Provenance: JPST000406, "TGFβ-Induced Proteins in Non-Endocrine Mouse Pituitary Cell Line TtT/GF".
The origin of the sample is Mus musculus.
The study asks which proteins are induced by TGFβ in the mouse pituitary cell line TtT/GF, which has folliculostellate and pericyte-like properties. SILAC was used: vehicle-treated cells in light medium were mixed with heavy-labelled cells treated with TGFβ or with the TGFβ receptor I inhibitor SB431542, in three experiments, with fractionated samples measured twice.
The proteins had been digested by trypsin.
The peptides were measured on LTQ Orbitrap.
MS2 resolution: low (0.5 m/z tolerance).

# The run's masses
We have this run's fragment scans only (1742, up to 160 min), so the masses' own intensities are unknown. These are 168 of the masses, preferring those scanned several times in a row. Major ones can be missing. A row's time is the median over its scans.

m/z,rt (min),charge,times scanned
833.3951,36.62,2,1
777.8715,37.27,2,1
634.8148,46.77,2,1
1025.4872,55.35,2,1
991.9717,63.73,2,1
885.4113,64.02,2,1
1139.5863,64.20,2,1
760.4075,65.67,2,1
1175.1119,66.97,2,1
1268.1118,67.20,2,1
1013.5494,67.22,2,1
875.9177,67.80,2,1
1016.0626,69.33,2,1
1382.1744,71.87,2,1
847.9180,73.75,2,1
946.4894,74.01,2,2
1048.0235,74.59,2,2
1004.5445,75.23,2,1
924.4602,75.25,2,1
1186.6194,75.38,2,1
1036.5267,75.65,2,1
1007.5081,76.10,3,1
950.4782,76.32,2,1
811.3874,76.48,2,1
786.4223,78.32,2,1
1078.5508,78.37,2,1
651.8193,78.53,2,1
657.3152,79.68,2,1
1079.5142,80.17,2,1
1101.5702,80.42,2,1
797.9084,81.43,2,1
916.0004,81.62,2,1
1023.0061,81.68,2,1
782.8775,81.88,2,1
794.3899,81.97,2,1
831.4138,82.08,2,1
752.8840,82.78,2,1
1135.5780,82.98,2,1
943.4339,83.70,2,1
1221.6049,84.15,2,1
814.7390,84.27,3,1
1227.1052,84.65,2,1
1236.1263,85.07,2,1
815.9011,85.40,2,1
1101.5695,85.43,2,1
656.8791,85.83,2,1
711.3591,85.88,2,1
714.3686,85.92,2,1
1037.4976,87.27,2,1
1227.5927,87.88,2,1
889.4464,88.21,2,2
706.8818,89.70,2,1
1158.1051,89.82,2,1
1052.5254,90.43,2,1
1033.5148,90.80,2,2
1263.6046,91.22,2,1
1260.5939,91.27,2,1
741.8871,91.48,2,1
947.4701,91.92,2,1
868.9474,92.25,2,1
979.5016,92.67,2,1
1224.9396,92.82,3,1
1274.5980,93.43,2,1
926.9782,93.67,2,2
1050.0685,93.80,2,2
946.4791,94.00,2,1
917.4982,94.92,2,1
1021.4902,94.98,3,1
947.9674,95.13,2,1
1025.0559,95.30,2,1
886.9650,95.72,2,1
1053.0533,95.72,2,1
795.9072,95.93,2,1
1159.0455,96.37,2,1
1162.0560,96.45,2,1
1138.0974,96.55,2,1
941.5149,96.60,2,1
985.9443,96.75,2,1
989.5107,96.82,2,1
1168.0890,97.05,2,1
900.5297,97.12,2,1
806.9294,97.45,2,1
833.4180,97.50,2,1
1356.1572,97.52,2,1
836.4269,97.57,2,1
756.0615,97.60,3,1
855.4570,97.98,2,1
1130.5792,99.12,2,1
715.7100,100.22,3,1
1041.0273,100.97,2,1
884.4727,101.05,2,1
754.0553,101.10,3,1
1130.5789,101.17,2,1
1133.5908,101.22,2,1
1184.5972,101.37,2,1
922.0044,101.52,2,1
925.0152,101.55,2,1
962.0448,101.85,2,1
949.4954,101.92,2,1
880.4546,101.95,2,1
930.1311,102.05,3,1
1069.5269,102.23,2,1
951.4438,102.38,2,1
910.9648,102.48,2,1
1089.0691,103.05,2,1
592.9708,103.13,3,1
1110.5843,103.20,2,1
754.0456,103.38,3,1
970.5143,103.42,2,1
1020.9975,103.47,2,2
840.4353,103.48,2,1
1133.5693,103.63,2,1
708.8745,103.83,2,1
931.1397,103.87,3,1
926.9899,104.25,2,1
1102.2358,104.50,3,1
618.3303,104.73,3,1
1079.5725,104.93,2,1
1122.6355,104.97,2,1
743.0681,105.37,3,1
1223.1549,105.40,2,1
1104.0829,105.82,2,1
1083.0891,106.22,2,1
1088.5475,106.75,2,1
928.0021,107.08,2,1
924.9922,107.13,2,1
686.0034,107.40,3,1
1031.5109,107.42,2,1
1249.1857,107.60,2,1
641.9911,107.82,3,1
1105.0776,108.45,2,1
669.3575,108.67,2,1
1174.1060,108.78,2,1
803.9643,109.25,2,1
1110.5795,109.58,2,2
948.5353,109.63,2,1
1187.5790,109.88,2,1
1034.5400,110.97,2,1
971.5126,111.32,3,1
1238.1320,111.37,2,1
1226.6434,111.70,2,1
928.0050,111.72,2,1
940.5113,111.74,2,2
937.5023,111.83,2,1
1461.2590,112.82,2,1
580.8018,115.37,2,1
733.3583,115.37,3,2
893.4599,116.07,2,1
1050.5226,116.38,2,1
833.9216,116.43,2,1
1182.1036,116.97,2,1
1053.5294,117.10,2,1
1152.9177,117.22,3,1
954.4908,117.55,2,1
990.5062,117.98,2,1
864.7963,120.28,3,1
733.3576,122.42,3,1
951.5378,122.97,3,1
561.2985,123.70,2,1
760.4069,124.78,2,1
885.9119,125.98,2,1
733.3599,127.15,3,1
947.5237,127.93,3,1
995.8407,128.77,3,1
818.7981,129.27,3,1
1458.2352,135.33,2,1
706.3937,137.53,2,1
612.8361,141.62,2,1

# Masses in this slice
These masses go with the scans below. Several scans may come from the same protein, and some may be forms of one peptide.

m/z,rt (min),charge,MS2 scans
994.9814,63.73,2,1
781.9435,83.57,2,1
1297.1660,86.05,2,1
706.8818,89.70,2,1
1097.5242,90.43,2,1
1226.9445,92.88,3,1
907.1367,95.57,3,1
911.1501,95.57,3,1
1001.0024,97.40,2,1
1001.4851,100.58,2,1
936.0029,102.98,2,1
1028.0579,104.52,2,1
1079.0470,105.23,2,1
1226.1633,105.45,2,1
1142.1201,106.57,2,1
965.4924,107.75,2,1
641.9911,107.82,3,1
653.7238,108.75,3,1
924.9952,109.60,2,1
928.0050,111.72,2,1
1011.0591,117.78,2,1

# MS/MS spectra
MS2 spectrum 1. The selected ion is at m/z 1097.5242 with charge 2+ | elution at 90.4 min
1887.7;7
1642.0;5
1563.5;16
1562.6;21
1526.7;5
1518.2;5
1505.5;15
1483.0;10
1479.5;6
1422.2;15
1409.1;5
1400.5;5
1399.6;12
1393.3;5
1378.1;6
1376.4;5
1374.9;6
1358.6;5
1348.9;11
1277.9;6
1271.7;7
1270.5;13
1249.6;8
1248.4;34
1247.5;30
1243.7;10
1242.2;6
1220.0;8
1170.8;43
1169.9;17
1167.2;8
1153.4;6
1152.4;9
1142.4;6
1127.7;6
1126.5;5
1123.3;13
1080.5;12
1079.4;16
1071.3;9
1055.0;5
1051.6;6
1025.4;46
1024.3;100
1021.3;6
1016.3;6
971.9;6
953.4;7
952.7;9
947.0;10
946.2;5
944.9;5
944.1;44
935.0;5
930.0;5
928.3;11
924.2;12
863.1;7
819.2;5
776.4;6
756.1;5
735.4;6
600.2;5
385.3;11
Proposed peptide: FC(+57.02)PAGVYEFVPLEQGDGFR(+6.02)
Conf.: 90%
Close rivals: none in contention
Source protein: Electron transfer flavoprotein-ubiquinone oxidoreductase, mitochondrial (Etfdh, Q921G7)
Labelled peaks:
ion	m/z
y3	385.3
b8	924.2
y17++	944.1
y9	1024.3
y9 M+1	1025.4
b9	1071.3
y10	1123.3
a10	1142.4
b10-H2O	1152.4
b10-H2O M+1	1153.4
y11	1270.5
y12	1399.6
y12 M+1	1400.5
y13	1562.6
y13 M+1	1563.5

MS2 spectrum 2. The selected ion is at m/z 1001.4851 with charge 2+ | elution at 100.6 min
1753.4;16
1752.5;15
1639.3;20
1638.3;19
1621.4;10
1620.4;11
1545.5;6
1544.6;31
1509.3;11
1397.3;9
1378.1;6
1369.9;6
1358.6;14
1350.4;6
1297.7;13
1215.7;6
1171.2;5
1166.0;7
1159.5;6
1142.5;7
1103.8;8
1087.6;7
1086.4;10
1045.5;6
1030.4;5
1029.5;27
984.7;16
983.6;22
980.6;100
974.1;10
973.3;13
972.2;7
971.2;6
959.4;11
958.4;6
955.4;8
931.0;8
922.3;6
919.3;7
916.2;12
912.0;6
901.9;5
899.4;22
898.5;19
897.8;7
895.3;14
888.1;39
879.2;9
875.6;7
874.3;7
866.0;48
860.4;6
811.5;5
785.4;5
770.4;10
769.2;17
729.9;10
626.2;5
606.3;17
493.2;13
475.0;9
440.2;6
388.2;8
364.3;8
Proposed peptide: GITWGEDTLMEYLENPK(+6.02)
Conf.: 99%
Close rivals: none in contention
Source protein: Cytochrome c, somatic (Cycs, P62897)
Labelled peaks:
ion	m/z
y3	364.3
b4-H2O	440.2
y4	493.2
y5	606.3
b6-H2O	626.2
y6	769.2
y6 M+1	770.4
b8	860.4
y14++	866.0
y7	898.5
b9-H2O	955.4
b9	973.3
b9 M+1	974.1
y8	1029.5
y8 M+1	1030.4
b10-H2O	1086.4
y9	1142.5
b11-H2O	1215.7
y11	1358.6
y13	1544.6
y13 M+1	1545.5
b15	1752.5
b15 M+1	1753.4

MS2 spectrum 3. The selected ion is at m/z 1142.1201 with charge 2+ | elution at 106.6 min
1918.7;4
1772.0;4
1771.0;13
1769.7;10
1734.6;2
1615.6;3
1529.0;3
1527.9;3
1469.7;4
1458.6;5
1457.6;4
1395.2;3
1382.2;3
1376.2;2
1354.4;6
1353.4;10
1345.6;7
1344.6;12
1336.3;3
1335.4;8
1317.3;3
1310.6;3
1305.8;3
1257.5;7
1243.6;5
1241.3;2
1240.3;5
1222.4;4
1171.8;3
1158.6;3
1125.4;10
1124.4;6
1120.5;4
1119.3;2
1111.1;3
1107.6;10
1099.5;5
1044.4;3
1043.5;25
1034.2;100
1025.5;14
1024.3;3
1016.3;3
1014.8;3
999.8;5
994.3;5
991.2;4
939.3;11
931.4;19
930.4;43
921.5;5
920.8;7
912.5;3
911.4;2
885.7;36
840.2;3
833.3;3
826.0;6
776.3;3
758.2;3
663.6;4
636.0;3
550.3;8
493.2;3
Proposed peptide: SEPEAPGSALSVDLPGLLGQLAR(+6.02)
Conf.: 99%
Close rivals: none in contention
Source protein: Extended synaptotagmin-2 (Esyt2, Q3TZZ7)
Labelled peaks:
ion	m/z
y4	493.2
y5	550.3
y7	776.3
b9	826.0
y8	833.3
y18++	885.7
y19++	920.8
y9	930.4
y9 M+1	931.4
b10	939.3
y21++	1034.2
y10	1043.5
y10 M+1	1044.4
b12	1125.4
y11	1158.6
b13-H2O	1222.4
b13	1240.3
b13 M+1	1241.3
y12	1257.5
b14-H2O	1335.4
b14-H2O M+1	1336.3
y13	1344.6
y13 M+1	1345.6
b14	1353.4
b14 M+1	1354.4
y18	1769.7
b20	1918.7

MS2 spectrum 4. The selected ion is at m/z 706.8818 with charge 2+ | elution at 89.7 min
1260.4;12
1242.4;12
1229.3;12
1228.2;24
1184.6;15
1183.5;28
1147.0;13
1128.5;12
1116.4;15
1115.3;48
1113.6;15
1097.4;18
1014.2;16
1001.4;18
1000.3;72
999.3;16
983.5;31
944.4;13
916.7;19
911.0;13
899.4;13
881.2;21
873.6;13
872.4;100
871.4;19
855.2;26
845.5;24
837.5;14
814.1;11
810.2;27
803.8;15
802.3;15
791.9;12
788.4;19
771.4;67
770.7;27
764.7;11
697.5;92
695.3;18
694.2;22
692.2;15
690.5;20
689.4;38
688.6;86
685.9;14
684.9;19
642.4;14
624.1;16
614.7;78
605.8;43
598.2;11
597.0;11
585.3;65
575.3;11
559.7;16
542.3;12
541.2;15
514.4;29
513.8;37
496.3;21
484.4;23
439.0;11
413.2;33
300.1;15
Proposed peptide: LALDGATWADVFK(+6.02)
Conf.: 99%
Close rivals: none in contention
Source protein: Putative phospholipase B-like 2 (Plbd2, Q3TCN2)
Labelled peaks:
ion	m/z
y2	300.1
b4	413.2
y4-H2O	496.3
y4	514.4
b6	541.2
y5	585.3
y11++	614.7
b7	642.4
prec-H2O++	697.5
y6	771.4
y7	872.4
y7 M+1	873.6
b9	899.4
y9	1000.3
y9 M+1	1001.4
b11	1113.6
y10	1115.3
y10 M+1	1116.4
b12	1260.4

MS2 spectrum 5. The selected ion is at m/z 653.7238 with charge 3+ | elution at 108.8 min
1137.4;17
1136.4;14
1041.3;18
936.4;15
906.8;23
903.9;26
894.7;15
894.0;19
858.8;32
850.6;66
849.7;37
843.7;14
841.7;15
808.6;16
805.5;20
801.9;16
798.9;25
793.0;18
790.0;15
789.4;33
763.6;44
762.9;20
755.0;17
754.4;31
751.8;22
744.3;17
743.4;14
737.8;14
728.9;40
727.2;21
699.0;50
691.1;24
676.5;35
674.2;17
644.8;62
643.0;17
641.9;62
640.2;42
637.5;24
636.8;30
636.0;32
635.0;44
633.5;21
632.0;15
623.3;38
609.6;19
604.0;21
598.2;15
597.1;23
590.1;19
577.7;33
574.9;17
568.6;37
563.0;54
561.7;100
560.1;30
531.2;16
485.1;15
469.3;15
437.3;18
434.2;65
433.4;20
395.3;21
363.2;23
Proposed peptide: EIFLSQPILLELEAPLK(+6.02)
Conf.: 99%
Close rivals: none in contention
Source protein: Serine/threonine-protein phosphatase PP1-alpha catalytic subunit (Ppp1ca, P62137) (or a close relative)
Labelled peaks:
ion	m/z
y3	363.2
y4	434.2
y5	563.0
b10++	577.7
b5	590.1
b11-H2O++	633.5
y6	676.5
b12++	699.0
y13++	728.9
b13-H2O++	754.4
b13++	763.6
b14-H2O++	790.0
b14++	798.9
y7	805.5
y15++	858.8
b16++	903.9

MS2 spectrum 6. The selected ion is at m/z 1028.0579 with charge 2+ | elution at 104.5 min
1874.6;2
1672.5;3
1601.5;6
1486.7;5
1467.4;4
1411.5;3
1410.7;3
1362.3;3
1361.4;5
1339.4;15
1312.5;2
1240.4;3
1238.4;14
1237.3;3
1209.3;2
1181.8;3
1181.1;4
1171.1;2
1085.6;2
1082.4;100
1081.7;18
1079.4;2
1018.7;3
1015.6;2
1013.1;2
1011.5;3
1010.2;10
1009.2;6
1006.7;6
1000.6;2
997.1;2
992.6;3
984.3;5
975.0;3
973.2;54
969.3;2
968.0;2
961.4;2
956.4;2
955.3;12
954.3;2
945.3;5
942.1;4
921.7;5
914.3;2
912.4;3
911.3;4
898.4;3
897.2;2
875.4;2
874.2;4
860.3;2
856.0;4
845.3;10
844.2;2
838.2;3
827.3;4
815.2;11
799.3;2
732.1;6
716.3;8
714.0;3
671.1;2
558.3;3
Proposed peptide: VILQDFTGVPAVVDFAAMR(+6.02)
Conf.: 99%
Close rivals: none in contention
Source protein: Cytoplasmic aconitate hydratase (Aco1, P28271)
Labelled peaks:
ion	m/z
b6 or y6	716.3
b7-H2O	799.3
y7	815.2
b8	874.2
b8 M+1	875.4
y8-NH3	897.2
y8	914.3
y17++	921.7
a9	945.3
b9-H2O	955.3
b9	973.2
y10	1082.4
y12	1238.4
b12	1240.4
y13 or b13	1339.4
y14	1486.7
b16	1672.5

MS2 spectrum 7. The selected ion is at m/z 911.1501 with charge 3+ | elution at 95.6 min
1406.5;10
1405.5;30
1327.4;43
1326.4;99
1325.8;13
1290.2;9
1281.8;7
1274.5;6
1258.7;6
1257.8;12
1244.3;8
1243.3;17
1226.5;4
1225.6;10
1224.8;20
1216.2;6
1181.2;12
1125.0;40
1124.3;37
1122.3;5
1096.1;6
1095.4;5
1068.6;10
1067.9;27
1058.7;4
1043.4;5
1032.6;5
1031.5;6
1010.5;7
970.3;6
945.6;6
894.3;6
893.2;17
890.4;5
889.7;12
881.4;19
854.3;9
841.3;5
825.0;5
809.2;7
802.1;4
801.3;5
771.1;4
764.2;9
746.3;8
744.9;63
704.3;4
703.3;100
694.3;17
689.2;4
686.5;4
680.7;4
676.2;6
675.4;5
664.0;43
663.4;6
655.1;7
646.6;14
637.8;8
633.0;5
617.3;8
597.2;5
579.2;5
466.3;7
Proposed peptide: GIISILDEEC(+57.02)LR(+6.02)PGEATDLTFLEK(+6.02)
Conf.: 99%
Close rivals: none in contention
Source protein: Unconventional myosin-Ic (Myo1c, Q9WTI7)
Labelled peaks:
ion	m/z
b6-H2O	579.2
b6	597.2
y12++	664.0
b7-H2O or b12-H2O++	694.3
b12++	703.3
y13++	744.9
y14++	801.3
b8	841.3
y7-NH3 or y22+++	854.3
y15++	881.4
b9	970.3
y17++	1010.5
y9	1043.4
y18++	1067.9
b20++	1095.4
y19++	1125.0
y20++	1181.2
y21++	1224.8
b11	1243.3
b11 M+1	1244.3
b23++	1290.2
y12	1326.4
y12 M+1	1327.4
b12	1405.5
b12 M+1	1406.5

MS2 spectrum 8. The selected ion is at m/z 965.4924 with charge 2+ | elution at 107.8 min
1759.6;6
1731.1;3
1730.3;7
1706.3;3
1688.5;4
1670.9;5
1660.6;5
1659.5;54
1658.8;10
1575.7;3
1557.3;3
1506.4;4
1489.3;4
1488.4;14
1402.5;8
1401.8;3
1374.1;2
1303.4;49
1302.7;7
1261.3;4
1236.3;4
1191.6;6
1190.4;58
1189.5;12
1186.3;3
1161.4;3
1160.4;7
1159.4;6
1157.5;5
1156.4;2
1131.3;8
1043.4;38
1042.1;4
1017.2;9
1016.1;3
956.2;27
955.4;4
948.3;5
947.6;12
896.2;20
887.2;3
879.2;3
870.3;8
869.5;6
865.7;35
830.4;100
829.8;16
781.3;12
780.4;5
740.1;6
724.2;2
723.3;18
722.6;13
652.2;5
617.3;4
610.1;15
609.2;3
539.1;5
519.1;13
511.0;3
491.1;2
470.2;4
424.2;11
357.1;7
Proposed peptide: QAAPC(+57.02)VLFFDELDSIAK(+6.02)
Conf.: 99%
Close rivals: none in contention
Source protein: Transitional endoplasmic reticulum ATPase (Vcp, Q01853)
Labelled peaks:
ion	m/z
y4	424.2
b5-NH3	511.0
y5	539.1
b6-H2O	609.2
b6-NH3	610.1
y6	652.2
b7-NH3	723.3
b7-NH3 M+1	724.2
b7	740.1
y7	781.3
y14++	830.4
y15++	865.7
b8-NH3	870.3
y8-NH3	879.2
b8	887.2
y8	896.2
prec-H2O++	956.2
b9-NH3	1017.2
y9	1043.4
b10-H2O	1131.3
y10	1190.4
b11-NH3	1261.3
y11	1303.4
y12	1402.5
b13-H2O	1488.4
b13-H2O M+1	1489.3
b13	1506.4
y14	1659.5
y14 M+1	1660.6
b15-H2O	1688.5
b16-H2O	1759.6

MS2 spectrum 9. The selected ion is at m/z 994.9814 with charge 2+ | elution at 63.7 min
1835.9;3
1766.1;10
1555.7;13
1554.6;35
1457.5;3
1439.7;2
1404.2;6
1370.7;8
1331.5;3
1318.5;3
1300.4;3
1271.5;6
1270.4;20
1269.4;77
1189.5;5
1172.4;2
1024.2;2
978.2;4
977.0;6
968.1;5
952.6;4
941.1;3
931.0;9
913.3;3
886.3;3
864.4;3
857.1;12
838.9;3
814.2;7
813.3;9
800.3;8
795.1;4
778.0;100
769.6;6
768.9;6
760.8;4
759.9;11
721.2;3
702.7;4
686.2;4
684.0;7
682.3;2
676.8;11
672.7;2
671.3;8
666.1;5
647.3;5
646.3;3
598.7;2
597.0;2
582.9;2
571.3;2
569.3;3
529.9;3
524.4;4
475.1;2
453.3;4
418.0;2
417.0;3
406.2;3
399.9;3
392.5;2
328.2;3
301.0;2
Proposed peptide: EFSAPSTPTGTLEFAGGDAK(+6.02)
Conf.: 99%
Close rivals: none in contention
Source protein: AHNAK nucleoprotein (Ahnak, E9Q616)
Labelled peaks:
ion	m/z
b4-H2O	417.0
y7	671.3
y14-H2O++	676.8
y16++	778.0
y8	800.3
y17++	813.3
y18++	857.1
y9	913.3
b12	1189.5
y13	1269.4
y13 M+1	1270.4
b13	1318.5
y14	1370.7
y15-H2O	1439.7
y15	1457.5
y16	1554.6
y16 M+1	1555.7

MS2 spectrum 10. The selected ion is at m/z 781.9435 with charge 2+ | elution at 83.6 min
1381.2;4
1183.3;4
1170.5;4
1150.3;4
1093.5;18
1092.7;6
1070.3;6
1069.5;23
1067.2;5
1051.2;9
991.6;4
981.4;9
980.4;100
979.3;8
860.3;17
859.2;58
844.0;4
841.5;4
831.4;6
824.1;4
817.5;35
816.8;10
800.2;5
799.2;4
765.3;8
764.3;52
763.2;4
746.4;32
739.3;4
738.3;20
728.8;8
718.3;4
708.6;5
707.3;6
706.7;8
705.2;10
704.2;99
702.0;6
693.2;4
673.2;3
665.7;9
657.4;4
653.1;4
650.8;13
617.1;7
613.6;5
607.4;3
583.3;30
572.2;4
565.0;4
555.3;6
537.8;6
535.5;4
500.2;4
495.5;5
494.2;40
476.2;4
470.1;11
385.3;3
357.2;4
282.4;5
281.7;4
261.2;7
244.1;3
Proposed peptide: LDQLIYIPLPDEK(+6.02)
Conf.: 99%
Close rivals: none in contention
Source protein: Transitional endoplasmic reticulum ATPase (Vcp, Q01853)
Labelled peaks:
ion	m/z
b3	357.2
b4	470.1
y4-H2O	476.2
y4	494.2
a5	555.3
b5	583.3
y5	607.4
y6	704.2
y6 M+1	705.2
a6	718.3
b6	746.4
y7	817.5
a7	831.4
b7-H2O	841.5
b7	859.2
b7 M+1	860.3
y8	980.4
y8 M+1	981.4
b9	1069.5
y9	1093.5

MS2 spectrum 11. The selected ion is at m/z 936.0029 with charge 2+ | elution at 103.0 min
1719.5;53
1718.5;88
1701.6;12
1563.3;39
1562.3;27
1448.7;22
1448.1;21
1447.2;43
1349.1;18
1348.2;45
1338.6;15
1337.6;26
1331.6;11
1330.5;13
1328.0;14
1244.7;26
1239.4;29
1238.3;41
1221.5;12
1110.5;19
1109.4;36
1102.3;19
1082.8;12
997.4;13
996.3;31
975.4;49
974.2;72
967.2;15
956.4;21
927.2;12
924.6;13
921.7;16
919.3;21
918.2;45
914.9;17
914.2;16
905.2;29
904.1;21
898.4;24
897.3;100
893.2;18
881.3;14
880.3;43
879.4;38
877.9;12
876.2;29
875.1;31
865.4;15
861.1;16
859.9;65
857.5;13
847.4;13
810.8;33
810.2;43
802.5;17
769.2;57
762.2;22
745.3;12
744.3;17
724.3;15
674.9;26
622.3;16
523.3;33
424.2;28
Proposed peptide: LGFSEVELVQM(+15.99)VVDGVK(+6.02)
Conf.: 99%
Close rivals: none in contention
Source protein: Creatine kinase B-type (Ckb, Q04447)
Labelled peaks:
ion	m/z
y6	622.3
b7	762.2
y7	769.2
b8	875.1
y16++	879.4
y8	897.3
y8 M+1	898.4
b9	974.2
y9	996.3
y9 M+1	997.4
b10	1102.3
y10	1109.4
y10 M+1	1110.5
y11	1238.3
y11 M+1	1239.4
b12-H2O	1330.5
b12-H2O M+1	1331.6
y12	1337.6
y12 M+1	1338.6
b12	1348.2
b12 M+1	1349.1
b14	1562.3
b16-NH3	1701.6
b16	1718.5
b16 M+1	1719.5

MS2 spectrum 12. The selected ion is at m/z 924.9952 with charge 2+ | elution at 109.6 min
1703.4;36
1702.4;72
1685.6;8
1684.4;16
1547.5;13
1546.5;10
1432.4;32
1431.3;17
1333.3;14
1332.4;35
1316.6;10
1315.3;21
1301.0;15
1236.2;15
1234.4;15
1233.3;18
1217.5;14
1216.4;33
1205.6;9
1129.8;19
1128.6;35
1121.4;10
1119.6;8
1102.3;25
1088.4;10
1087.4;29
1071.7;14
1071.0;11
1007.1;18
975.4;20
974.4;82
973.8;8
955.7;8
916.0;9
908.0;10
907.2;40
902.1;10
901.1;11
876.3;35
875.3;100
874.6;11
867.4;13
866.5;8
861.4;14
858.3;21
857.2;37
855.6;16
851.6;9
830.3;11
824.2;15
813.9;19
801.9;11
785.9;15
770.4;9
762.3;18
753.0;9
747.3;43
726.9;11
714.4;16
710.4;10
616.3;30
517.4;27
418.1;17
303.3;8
Against scan 11, this peptide measures about 22.02 Da lighter. The peaks in common include scan 11's b7 and b10. Shifted by that mass: scan 11's y7 to 747.3, y8 to 875.3, y9 to 974.4, y10 to 1087.4, y11 to 1216.4.
Proposed peptide: LGFSEVELVQMVVDGVK
Conf.: 99%
Close rivals: none in contention
Source protein: Creatine kinase B-type (Ckb, Q04447)
Labelled peaks:
ion	m/z
y4	418.1
y5	517.4
y6	616.3
y7	747.3
b7	762.3
b8-H2O	857.2
b8-H2O M+1	858.3
y8	875.3
y8 M+1	876.3
prec-H2O++	916.0
y9	974.4
y9 M+1	975.4
y10	1087.4
y10 M+1	1088.4
b10	1102.3
y11	1216.4
y11 M+1	1217.5
b11	1233.3
b11 M+1	1234.4
b12	1332.4
b12 M+1	1333.3
b14	1546.5
b16	1702.4
b16 M+1	1703.4

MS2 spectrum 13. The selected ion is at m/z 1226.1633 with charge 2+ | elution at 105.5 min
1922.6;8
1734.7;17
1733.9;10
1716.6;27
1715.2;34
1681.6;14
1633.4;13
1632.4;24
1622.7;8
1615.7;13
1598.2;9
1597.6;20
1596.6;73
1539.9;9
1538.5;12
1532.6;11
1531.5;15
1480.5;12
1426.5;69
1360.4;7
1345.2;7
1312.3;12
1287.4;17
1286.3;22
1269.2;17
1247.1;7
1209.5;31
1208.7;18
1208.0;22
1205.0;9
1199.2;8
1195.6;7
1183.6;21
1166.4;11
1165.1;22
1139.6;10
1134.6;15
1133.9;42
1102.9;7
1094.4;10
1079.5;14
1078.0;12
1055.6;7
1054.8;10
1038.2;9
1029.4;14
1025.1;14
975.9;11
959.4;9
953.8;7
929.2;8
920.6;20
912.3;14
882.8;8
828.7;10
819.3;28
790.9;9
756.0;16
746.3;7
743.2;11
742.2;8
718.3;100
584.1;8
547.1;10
Proposed peptide: ALPDMEVVGLNFSSATTPELLLK(+6.02)
Conf.: 90%
Close rivals: none in contention
Source protein: Cytoplasmic dynein 1 heavy chain 1 (Dync1h1, Q9JHU4)
Labelled peaks:
ion	m/z
y6	718.3
b7	756.0
y7	819.3
b9	912.3
y8	920.6
b10	1025.1
y21++	1133.9
b11	1139.6
b12	1286.3
b12 M+1	1287.4
y12	1312.3
y13	1426.5
b15	1531.5
b15 M+1	1532.6
y15	1596.6
y15 M+1	1597.6
b16	1632.4
b16 M+1	1633.4
b17-NH3	1716.6

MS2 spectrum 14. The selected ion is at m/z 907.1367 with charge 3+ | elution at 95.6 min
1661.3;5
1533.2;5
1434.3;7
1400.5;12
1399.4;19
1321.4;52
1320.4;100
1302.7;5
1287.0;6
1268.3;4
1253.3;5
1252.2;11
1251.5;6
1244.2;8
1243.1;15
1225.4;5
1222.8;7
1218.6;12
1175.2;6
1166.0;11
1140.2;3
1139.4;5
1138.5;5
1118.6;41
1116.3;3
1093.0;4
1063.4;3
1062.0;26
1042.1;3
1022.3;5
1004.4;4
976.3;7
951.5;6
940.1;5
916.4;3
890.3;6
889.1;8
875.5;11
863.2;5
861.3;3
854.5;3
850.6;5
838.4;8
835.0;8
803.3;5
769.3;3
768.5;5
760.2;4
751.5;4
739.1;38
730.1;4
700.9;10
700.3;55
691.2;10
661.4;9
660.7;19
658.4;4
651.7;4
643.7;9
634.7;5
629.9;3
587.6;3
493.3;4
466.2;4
Against scan 7, the neutral mass is about 12.04 Da lighter. Moved by the same mass, divided by the ion's charge: scan 7's y13++ to 739.1, y15++ to 875.5, y18++ to 1062.0, y19++ to 1118.6, y20++ to 1175.2.
Proposed peptide: GIISILDEEC(+57.02)LRPGEATDLTFLEK
Conf.: 99%
Close rivals: none in contention
Source protein: Unconventional myosin-Ic (Myo1c, Q9WTI7)
Labelled peaks:
ion	m/z
y12++	660.7
b12++	700.3
y13++	739.1
y15++	875.5
y16++	940.1
b19++	1042.1
y18++	1062.0
y19++	1118.6
b21++ or y20-H2O++	1166.0
y20++	1175.2
y21++	1218.6
b22++	1222.8
y12-H2O	1302.7
y12	1320.4
y12 M+1	1321.4

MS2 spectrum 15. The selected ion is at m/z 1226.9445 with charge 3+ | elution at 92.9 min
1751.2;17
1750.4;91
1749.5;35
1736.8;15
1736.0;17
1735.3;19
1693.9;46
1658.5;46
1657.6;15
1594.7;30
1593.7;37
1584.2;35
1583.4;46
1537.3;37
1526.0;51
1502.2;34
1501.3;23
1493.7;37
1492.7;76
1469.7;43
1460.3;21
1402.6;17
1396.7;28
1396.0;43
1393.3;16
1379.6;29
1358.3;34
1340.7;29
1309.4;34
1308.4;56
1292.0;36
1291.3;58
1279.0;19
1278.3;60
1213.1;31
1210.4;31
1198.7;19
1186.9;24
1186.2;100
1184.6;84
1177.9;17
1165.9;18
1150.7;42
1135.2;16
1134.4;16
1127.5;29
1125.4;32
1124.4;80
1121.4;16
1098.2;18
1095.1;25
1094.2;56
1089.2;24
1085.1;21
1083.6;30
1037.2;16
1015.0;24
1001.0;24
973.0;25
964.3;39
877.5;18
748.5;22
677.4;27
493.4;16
Proposed peptide: LADDVDLEQVANETHGHVGADLAALC(+57.02)SEAALQAIR(+6.02)
Conf.: 99%
Close rivals: none in contention
Source protein: Transitional endoplasmic reticulum ATPase (Vcp, Q01853)
Labelled peaks:
ion	m/z
y4	493.4
y6	677.4
y7	748.5
y8	877.5
y9	964.3
b19++	1001.0
y20++	1015.0
y21++	1083.6
b21-H2O++	1085.1
b21++	1094.2
b10	1098.2
y10	1124.4
y10 M+1	1125.4
y22++	1134.4
b22++	1150.7
b23++	1186.2
y23++	1198.7
b25++	1278.3
y25++	1291.3
y12	1308.4
y12 M+1	1309.4
y26++	1340.7
b26++	1358.3
y13	1379.6
y28-H2O++	1460.3
y28++	1469.7
y14	1492.7
y14 M+1	1493.7
y29++	1526.0
b30++	1537.3
y30++	1583.4
b31++	1593.7
b32++	1657.6
b34++	1749.5

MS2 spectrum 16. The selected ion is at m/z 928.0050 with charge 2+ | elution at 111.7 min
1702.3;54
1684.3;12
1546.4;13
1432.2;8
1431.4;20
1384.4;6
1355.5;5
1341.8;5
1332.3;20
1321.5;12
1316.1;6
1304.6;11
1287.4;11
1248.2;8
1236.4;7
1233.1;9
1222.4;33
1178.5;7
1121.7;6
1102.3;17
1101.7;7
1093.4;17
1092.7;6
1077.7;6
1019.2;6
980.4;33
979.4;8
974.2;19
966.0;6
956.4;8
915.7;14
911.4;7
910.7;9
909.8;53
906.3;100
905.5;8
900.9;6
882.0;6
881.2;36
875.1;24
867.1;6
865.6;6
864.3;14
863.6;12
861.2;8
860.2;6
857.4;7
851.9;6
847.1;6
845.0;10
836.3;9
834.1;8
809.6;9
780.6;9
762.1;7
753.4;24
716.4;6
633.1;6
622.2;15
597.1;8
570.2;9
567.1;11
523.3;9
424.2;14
Against scan 12, the neutral mass is about 6.02 Da heavier. Recurring here: scan 12's b7, b10, b11, b12 and b14. Shifted by that mass: scan 12's y4 to 424.2, y5 to 523.3, y6 to 622.2, y7 to 753.4, y8 to 881.2.
Proposed peptide: LGFSEVELVQMVVDGVK(+6.02)
Conf.: 99%
Close rivals: none in contention
Source protein: Creatine kinase B-type (Ckb, Q04447)
Labelled peaks:
ion	m/z
y4	424.2
y5	523.3
y6	622.2
b6	633.1
y7	753.4
b7	762.1
a8	847.1
y8-NH3	864.3
b8	875.1
y8	881.2
y8 M+1	882.0
b9-H2O	956.4
b9	974.2
y9	980.4
y10	1093.4
b10	1102.3
y11	1222.4
b11	1233.1
y12-NH3 or a12	1304.6
y12	1321.5
b12	1332.3
b13	1431.4
b13 M+1	1432.2
b14	1546.4

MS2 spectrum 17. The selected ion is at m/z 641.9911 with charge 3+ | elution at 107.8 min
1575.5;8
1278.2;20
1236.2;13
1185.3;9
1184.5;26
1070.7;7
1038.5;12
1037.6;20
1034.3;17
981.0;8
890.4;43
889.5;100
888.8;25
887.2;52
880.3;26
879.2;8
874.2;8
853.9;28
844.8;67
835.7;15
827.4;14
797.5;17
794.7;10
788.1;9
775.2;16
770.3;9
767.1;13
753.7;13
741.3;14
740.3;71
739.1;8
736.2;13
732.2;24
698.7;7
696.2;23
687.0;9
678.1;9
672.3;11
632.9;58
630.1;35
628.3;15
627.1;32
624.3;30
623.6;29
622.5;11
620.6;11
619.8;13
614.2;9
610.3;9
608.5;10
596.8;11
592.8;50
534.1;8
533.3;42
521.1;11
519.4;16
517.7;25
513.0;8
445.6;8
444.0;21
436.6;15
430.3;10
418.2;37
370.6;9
Against scan 8, this peptide measures about 6.02 Da lighter. The peaks in common include scan 8's b7 and b8. Moved by the same mass: scan 8's y4 to 418.2, y5 to 533.3, y7 to 775.2, y9 to 1037.6, y10 to 1184.5.
Proposed peptide: QAAPC(+57.02)VLFFDELDSIAK
Conf.: 99%
Close rivals: none in contention
Source protein: Transitional endoplasmic reticulum ATPase (Vcp, Q01853)
Labelled peaks:
ion	m/z
y4	418.2
b8++	444.0
y8++	445.6
b9++	517.7
y9++	519.4
y5	533.3
y5 M+1	534.1
y10++	592.8
b6	627.1
b12++	696.2
y12++	698.7
b7	740.3
b7 M+1	741.3
b13++	753.7
y7	775.2
b14++	797.5
y14++	827.4
b15-H2O++	844.8
b15++ or y15-H2O++	853.9
b16-H2O++	880.3
b8	887.2
b16++	889.5
b9	1034.3
y9	1037.6
y9 M+1	1038.5
y10	1184.5
y10 M+1	1185.3

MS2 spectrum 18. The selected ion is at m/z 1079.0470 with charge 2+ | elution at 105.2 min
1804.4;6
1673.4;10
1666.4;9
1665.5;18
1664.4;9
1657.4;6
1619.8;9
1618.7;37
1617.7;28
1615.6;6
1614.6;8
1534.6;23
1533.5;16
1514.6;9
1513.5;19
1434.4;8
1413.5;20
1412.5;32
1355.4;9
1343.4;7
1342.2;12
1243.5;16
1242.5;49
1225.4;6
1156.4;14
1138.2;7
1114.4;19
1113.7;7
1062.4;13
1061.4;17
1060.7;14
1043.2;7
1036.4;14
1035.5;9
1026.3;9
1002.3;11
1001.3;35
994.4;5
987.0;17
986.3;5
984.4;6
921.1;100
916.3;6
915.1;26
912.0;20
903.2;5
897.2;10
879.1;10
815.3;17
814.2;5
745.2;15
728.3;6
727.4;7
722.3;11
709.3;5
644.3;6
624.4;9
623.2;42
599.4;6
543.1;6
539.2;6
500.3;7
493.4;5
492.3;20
Proposed peptide: GGSDPETTGIQIWSEVFTVK(+6.02)
Conf.: 99%
Close rivals: none in contention
Source protein: Atlastin-3 (Atl3, Q91YH5)
Labelled peaks:
ion	m/z
y4	500.3
b6	543.1
y5	599.4
b8	745.2
y7	815.3
b10-H2O	897.2
y16-H2O++	912.0
b10	915.1
b10 M+1	916.3
y16++	921.1
y8-NH3	984.4
y8	1001.3
y8 M+1	1002.3
b11-NH3	1026.3
b11	1043.2
y9	1114.4
b12-H2O	1138.2
b12	1156.4
y10-NH3	1225.4
y10	1242.5
y10 M+1	1243.5
y11	1355.4
y12	1412.5
y12 M+1	1413.5
y13	1513.5
y13 M+1	1514.6
y14	1614.6
y14 M+1	1615.6

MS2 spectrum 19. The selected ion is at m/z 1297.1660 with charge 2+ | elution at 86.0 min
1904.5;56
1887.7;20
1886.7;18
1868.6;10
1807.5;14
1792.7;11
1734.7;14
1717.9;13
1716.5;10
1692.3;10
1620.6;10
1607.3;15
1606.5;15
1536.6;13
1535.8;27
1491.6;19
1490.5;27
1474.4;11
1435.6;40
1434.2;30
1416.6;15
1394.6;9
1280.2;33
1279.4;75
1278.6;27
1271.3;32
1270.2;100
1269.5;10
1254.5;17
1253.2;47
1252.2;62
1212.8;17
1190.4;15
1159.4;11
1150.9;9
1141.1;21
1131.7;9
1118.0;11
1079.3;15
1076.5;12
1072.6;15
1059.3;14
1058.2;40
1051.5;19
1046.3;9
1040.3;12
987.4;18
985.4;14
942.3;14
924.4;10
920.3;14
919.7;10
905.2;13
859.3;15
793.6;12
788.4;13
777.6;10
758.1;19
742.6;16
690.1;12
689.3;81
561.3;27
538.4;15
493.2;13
Proposed peptide: SILIDESTQATEPEC(+57.02)MVPVVLGAK(+6.02)
Conf.: 90%
Close rivals: none in contention
Source protein: Regulator of nonsense transcripts 1 (Upf1, Q9EPU0)
Labelled peaks:
ion	m/z
y5	493.2
y7	689.3
b7	758.1
y8	788.4
b8	859.3
b9	987.4
b10-H2O	1040.3
b10	1058.2
b10 M+1	1059.3
y10	1079.3
b11	1159.4
y11-H2O	1190.4
y13-H2O	1416.6
y14	1535.8
y14 M+1	1536.6
y15	1606.5
y15 M+1	1607.3
y16	1734.7
b17-H2O	1886.7
b17-H2O M+1	1887.7
b17	1904.5

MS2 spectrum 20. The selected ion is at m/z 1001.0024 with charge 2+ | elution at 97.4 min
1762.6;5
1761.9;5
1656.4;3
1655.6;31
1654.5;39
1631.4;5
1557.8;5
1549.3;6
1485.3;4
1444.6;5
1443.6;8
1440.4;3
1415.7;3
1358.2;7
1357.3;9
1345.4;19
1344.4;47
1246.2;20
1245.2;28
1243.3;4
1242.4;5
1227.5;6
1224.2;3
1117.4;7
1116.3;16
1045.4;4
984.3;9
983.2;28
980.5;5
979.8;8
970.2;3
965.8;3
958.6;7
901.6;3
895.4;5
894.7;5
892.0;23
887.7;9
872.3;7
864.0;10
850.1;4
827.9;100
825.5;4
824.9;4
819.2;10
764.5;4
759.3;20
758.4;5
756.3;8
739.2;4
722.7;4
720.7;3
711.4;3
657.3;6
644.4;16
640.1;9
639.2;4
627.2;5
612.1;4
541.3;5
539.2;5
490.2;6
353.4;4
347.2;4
Proposed peptide: AFGAPNVVEDEIDQYLSK(+6.02)
Conf.: 99%
Close rivals: none in contention
Source protein: Nuclear protein localization protein 4 homolog (Nploc4, P60670)
Labelled peaks:
ion	m/z
b4	347.2
y5-NH3	627.2
b7-H2O	639.2
b7-NH3	640.1
y5	644.4
b7	657.3
b8-NH3	739.2
b8	756.3
y6	759.3
y14-H2O++ or y14-NH3++	819.2
y14++	827.9
y7	872.3
y16++	892.0
b10-NH3 or y8-H2O	983.2
y9	1116.3
y9 M+1	1117.4
y10-H2O	1227.5
b12	1242.4
b12 M+1	1243.3
y10	1245.2
y10 M+1	1246.2
y11	1344.4
y11 M+1	1345.4
b13	1357.3
b13 M+1	1358.2
y12	1443.6
y12 M+1	1444.6
y13	1557.8
b15-NH3	1631.4
y14	1654.5
y14 M+1	1655.6

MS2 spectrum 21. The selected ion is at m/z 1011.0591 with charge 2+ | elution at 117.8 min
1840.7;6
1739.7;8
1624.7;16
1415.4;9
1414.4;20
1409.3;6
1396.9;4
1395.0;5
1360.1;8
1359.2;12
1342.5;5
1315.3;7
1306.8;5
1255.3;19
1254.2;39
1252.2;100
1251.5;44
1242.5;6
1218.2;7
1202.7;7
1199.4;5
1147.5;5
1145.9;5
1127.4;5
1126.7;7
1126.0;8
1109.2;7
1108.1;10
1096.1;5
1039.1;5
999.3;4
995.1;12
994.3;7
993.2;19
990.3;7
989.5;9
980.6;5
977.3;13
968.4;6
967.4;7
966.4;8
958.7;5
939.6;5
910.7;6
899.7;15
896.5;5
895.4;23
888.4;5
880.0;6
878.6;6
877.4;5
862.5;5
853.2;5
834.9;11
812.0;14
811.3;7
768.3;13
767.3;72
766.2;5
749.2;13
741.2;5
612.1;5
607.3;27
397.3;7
Proposed peptide: SVATLILDSLLQC(+57.02)PIDTR(+6.02)
Conf.: 50%
Close rivals: none in contention
Source protein: Actin-related protein 10 (Actr10, Q9QZB7), if the peptide is right
Labelled peaks:
ion	m/z
y3	397.3
y5	607.3
y6-H2O	749.2
y6	767.3
y6 M+1	768.3
y7-H2O	877.4
y7	895.4
y7 M+1	896.5
b11	1126.7
b13	1414.4
b13 M+1	1415.4
b15	1624.7
b16	1739.7
b17	1840.7

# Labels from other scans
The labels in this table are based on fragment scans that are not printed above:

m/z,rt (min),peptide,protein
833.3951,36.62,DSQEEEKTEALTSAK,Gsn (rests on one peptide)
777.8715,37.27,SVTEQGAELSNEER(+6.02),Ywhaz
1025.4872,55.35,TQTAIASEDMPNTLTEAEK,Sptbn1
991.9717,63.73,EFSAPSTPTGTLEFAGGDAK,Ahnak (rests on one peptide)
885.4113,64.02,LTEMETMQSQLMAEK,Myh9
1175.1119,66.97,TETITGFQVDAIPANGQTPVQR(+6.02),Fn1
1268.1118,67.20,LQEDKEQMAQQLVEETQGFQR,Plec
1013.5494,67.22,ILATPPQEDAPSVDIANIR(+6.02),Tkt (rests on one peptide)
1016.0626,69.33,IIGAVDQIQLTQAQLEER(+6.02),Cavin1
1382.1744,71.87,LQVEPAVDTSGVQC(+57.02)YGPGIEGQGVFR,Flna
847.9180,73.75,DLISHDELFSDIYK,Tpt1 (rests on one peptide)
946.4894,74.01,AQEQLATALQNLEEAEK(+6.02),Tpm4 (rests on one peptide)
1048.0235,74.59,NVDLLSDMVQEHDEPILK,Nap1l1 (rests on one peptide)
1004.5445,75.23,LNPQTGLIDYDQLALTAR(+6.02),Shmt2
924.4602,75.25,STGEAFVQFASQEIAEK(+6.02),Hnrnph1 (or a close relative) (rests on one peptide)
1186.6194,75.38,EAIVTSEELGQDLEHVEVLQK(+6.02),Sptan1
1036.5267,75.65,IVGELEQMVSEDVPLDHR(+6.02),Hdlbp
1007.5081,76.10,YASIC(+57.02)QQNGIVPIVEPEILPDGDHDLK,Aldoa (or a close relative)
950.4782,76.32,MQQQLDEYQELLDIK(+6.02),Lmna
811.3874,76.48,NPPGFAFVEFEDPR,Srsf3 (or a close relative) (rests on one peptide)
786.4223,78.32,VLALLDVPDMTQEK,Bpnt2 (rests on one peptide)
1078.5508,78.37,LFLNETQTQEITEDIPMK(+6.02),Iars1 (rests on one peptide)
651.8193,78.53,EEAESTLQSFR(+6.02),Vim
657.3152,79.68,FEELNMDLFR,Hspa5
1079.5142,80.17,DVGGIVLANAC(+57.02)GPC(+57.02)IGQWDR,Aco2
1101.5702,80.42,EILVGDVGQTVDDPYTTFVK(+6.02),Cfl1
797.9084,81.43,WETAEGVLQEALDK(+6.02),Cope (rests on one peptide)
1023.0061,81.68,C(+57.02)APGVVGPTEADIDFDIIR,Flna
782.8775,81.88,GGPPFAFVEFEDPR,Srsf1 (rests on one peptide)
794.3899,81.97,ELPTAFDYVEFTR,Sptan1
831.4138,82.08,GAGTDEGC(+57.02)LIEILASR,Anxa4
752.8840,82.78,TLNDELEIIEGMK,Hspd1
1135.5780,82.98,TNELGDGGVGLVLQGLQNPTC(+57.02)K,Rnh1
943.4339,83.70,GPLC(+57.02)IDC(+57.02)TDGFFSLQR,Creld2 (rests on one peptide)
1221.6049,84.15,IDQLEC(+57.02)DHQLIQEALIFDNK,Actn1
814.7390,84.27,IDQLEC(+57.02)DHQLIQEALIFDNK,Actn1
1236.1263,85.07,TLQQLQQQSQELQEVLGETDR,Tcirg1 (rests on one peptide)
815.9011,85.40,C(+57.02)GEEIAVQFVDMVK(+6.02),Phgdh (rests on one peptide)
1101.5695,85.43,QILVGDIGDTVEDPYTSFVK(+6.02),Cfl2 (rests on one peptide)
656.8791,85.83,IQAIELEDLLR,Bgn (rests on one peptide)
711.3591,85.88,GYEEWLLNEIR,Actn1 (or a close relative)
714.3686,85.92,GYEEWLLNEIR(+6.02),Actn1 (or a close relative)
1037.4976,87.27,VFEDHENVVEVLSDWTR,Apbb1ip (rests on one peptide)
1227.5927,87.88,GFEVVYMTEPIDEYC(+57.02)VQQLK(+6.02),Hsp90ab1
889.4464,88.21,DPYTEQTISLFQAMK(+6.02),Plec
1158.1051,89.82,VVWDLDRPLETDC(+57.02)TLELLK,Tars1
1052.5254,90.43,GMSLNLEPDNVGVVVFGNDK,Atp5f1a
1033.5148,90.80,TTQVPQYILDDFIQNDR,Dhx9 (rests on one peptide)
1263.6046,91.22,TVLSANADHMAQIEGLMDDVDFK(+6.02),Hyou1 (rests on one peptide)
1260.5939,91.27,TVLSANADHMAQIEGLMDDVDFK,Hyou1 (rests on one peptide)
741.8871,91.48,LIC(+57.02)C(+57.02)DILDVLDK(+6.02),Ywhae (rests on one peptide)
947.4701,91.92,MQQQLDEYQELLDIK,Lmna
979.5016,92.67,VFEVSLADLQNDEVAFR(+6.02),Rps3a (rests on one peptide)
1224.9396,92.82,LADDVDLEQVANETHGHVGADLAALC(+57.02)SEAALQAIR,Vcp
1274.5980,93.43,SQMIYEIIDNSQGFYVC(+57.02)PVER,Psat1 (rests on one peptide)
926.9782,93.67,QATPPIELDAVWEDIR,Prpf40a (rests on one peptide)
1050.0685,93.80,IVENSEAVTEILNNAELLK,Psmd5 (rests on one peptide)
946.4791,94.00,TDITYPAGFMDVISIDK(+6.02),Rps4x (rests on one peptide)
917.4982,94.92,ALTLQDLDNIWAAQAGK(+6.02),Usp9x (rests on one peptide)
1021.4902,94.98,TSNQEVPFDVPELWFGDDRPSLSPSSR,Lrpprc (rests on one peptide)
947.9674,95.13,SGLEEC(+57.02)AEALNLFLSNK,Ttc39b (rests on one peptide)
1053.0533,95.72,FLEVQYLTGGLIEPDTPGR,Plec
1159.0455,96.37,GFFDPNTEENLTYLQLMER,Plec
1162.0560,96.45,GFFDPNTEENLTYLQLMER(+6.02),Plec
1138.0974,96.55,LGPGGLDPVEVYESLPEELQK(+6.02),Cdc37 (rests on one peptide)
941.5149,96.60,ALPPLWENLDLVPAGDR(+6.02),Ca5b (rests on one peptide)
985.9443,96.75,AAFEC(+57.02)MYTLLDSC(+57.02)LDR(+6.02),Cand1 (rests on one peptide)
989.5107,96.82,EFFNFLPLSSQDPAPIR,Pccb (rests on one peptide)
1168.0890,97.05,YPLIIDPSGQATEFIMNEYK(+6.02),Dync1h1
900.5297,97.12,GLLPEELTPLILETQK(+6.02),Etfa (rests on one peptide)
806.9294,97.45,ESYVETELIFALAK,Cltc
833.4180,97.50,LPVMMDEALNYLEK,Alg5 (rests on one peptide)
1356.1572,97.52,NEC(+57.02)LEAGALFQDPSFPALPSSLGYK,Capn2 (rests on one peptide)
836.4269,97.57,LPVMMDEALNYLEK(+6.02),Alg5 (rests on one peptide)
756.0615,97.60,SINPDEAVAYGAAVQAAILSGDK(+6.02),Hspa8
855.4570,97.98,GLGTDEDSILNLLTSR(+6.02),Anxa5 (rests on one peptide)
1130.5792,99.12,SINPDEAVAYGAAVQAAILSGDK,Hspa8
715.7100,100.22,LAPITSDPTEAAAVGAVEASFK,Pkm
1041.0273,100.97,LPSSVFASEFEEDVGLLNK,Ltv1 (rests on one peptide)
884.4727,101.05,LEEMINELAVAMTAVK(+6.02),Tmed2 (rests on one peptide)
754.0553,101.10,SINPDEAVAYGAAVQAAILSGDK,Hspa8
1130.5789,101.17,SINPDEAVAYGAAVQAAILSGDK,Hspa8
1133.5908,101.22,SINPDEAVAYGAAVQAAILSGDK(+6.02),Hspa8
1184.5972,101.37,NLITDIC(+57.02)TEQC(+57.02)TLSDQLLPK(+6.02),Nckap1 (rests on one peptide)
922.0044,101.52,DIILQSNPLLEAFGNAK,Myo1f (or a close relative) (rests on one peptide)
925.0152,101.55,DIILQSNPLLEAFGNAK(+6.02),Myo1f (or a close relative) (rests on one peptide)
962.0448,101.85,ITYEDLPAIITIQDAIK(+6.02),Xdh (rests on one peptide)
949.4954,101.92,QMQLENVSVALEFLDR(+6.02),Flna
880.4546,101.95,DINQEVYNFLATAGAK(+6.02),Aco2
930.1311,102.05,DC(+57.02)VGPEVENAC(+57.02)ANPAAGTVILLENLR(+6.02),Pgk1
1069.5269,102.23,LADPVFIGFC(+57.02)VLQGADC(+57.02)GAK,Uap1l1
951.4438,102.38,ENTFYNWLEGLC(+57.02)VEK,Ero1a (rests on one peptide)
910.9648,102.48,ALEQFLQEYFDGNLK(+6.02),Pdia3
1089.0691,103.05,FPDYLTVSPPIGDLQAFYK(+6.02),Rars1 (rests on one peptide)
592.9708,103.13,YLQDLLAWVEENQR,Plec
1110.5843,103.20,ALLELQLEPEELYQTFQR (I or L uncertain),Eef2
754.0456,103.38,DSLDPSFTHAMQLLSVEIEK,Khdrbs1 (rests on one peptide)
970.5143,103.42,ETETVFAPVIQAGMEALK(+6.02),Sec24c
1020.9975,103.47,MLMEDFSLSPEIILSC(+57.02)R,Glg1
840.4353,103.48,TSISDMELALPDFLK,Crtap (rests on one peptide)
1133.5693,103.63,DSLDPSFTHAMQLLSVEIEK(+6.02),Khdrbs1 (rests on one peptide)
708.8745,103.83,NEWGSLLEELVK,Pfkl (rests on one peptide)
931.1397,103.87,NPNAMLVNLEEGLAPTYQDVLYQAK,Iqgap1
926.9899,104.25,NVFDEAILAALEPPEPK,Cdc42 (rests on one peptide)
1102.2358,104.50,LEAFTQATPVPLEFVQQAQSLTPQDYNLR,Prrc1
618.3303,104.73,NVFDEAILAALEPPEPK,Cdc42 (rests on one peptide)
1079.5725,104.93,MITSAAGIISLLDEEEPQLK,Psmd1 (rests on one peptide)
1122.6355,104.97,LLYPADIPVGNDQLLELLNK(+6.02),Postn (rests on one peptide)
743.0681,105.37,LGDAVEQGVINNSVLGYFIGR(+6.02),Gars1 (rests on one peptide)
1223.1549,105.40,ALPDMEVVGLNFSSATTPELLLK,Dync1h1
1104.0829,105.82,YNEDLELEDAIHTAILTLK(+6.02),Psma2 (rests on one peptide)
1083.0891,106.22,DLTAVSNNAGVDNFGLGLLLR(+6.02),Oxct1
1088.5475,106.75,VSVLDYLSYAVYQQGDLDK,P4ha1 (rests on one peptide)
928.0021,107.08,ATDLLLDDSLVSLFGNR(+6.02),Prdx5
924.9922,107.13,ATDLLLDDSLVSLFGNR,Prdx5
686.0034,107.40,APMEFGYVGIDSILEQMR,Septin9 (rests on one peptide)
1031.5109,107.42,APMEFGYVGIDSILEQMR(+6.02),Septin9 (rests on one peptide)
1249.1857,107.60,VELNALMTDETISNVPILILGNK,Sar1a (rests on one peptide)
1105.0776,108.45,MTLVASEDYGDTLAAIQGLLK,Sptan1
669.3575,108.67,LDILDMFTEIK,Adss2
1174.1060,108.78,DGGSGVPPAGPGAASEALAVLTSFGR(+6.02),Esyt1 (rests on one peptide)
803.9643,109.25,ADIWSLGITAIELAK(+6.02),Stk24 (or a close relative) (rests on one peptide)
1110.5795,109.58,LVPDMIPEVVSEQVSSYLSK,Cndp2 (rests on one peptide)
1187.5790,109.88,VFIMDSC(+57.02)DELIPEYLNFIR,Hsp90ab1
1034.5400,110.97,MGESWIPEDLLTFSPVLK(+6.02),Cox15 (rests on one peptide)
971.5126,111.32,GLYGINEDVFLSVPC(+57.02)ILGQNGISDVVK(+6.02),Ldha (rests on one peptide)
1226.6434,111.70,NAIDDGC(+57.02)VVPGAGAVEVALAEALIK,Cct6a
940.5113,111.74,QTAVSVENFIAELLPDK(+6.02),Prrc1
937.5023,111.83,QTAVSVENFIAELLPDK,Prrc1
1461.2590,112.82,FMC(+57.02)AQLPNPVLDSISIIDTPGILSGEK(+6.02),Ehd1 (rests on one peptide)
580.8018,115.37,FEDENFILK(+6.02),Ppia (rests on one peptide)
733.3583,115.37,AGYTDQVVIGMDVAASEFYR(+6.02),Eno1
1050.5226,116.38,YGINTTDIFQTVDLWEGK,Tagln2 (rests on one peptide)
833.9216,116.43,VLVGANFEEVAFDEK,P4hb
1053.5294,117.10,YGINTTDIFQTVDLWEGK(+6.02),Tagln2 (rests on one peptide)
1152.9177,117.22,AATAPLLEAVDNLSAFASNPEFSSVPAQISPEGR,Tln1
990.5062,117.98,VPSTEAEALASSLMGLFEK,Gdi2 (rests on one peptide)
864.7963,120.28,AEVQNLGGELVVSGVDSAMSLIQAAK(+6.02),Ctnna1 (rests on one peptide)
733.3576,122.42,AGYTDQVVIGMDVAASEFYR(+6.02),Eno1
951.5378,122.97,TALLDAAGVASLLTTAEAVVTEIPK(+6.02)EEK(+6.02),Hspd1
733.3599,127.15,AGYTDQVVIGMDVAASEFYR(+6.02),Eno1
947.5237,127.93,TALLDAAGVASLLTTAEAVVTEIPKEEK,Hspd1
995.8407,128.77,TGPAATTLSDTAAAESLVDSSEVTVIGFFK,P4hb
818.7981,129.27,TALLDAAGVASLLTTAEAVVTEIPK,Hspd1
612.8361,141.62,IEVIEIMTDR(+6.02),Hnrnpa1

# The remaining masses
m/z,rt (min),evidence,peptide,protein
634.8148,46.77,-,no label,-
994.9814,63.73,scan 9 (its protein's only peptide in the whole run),EFSAPSTPTGTLEFAGGDAK(+6.02),Ahnak (rests on one peptide)
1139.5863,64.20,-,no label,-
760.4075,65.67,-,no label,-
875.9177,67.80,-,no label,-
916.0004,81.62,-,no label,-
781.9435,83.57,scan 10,LDQLIYIPLPDEK(+6.02),Vcp
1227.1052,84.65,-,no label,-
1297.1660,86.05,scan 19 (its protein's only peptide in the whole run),SILIDESTQATEPEC(+57.02)MVPVVLGAK(+6.02),Upf1 (rests on one peptide)
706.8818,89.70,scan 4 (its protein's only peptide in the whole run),LALDGATWADVFK(+6.02),Plbd2 (rests on one peptide)
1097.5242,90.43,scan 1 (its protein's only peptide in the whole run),FC(+57.02)PAGVYEFVPLEQGDGFR(+6.02),Etfdh (rests on one peptide)
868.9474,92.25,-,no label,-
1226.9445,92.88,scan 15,LADDVDLEQVANETHGHVGADLAALC(+57.02)SEAALQAIR(+6.02),Vcp
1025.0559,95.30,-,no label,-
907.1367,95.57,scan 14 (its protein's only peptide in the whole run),GIISILDEEC(+57.02)LRPGEATDLTFLEK,Myo1c (rests on one peptide)
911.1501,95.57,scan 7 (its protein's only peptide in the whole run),GIISILDEEC(+57.02)LR(+6.02)PGEATDLTFLEK(+6.02),Myo1c (rests on one peptide)
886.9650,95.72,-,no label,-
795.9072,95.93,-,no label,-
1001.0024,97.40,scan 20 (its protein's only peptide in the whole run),AFGAPNVVEDEIDQYLSK(+6.02),Nploc4 (rests on one peptide)
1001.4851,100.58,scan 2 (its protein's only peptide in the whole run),GITWGEDTLMEYLENPK(+6.02),Cycs (rests on one peptide)
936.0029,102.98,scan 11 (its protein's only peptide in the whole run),LGFSEVELVQM(+15.99)VVDGVK(+6.02),Ckb (rests on one peptide)
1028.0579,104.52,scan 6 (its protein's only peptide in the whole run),VILQDFTGVPAVVDFAAMR(+6.02),Aco1 (rests on one peptide)
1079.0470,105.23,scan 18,GGSDPETTGIQIWSEVFTVK(+6.02),Atl3
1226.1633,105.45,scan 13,ALPDMEVVGLNFSSATTPELLLK(+6.02),Dync1h1
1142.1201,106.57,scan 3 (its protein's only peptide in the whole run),SEPEAPGSALSVDLPGLLGQLAR(+6.02),Esyt2 (rests on one peptide)
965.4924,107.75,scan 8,QAAPC(+57.02)VLFFDELDSIAK(+6.02),Vcp
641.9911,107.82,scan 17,QAAPC(+57.02)VLFFDELDSIAK,Vcp
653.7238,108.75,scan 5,EIFLSQPILLELEAPLK(+6.02),Ppp1ca (or a close relative)
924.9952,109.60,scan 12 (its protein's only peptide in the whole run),LGFSEVELVQMVVDGVK,Ckb (rests on one peptide)
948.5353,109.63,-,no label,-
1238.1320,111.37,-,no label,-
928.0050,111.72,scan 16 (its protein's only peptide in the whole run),LGFSEVELVQMVVDGVK(+6.02),Ckb (rests on one peptide)
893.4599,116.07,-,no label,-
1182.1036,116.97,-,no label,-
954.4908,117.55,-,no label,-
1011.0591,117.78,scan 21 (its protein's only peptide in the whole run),SVATLILDSLLQC(+57.02)PIDTR(+6.02) (uncertain),"Actr10, if the peptide is right (rests on one peptide)"
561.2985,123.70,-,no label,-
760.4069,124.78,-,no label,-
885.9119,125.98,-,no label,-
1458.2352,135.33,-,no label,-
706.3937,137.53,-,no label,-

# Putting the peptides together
- Scans 8, 10, 15 and 17: 3 peptides of Transitional endoplasmic reticulum ATPase (Vcp, Q01853). These scans cover residues 390-424, 568-584 and 639-651 of its 806 residues.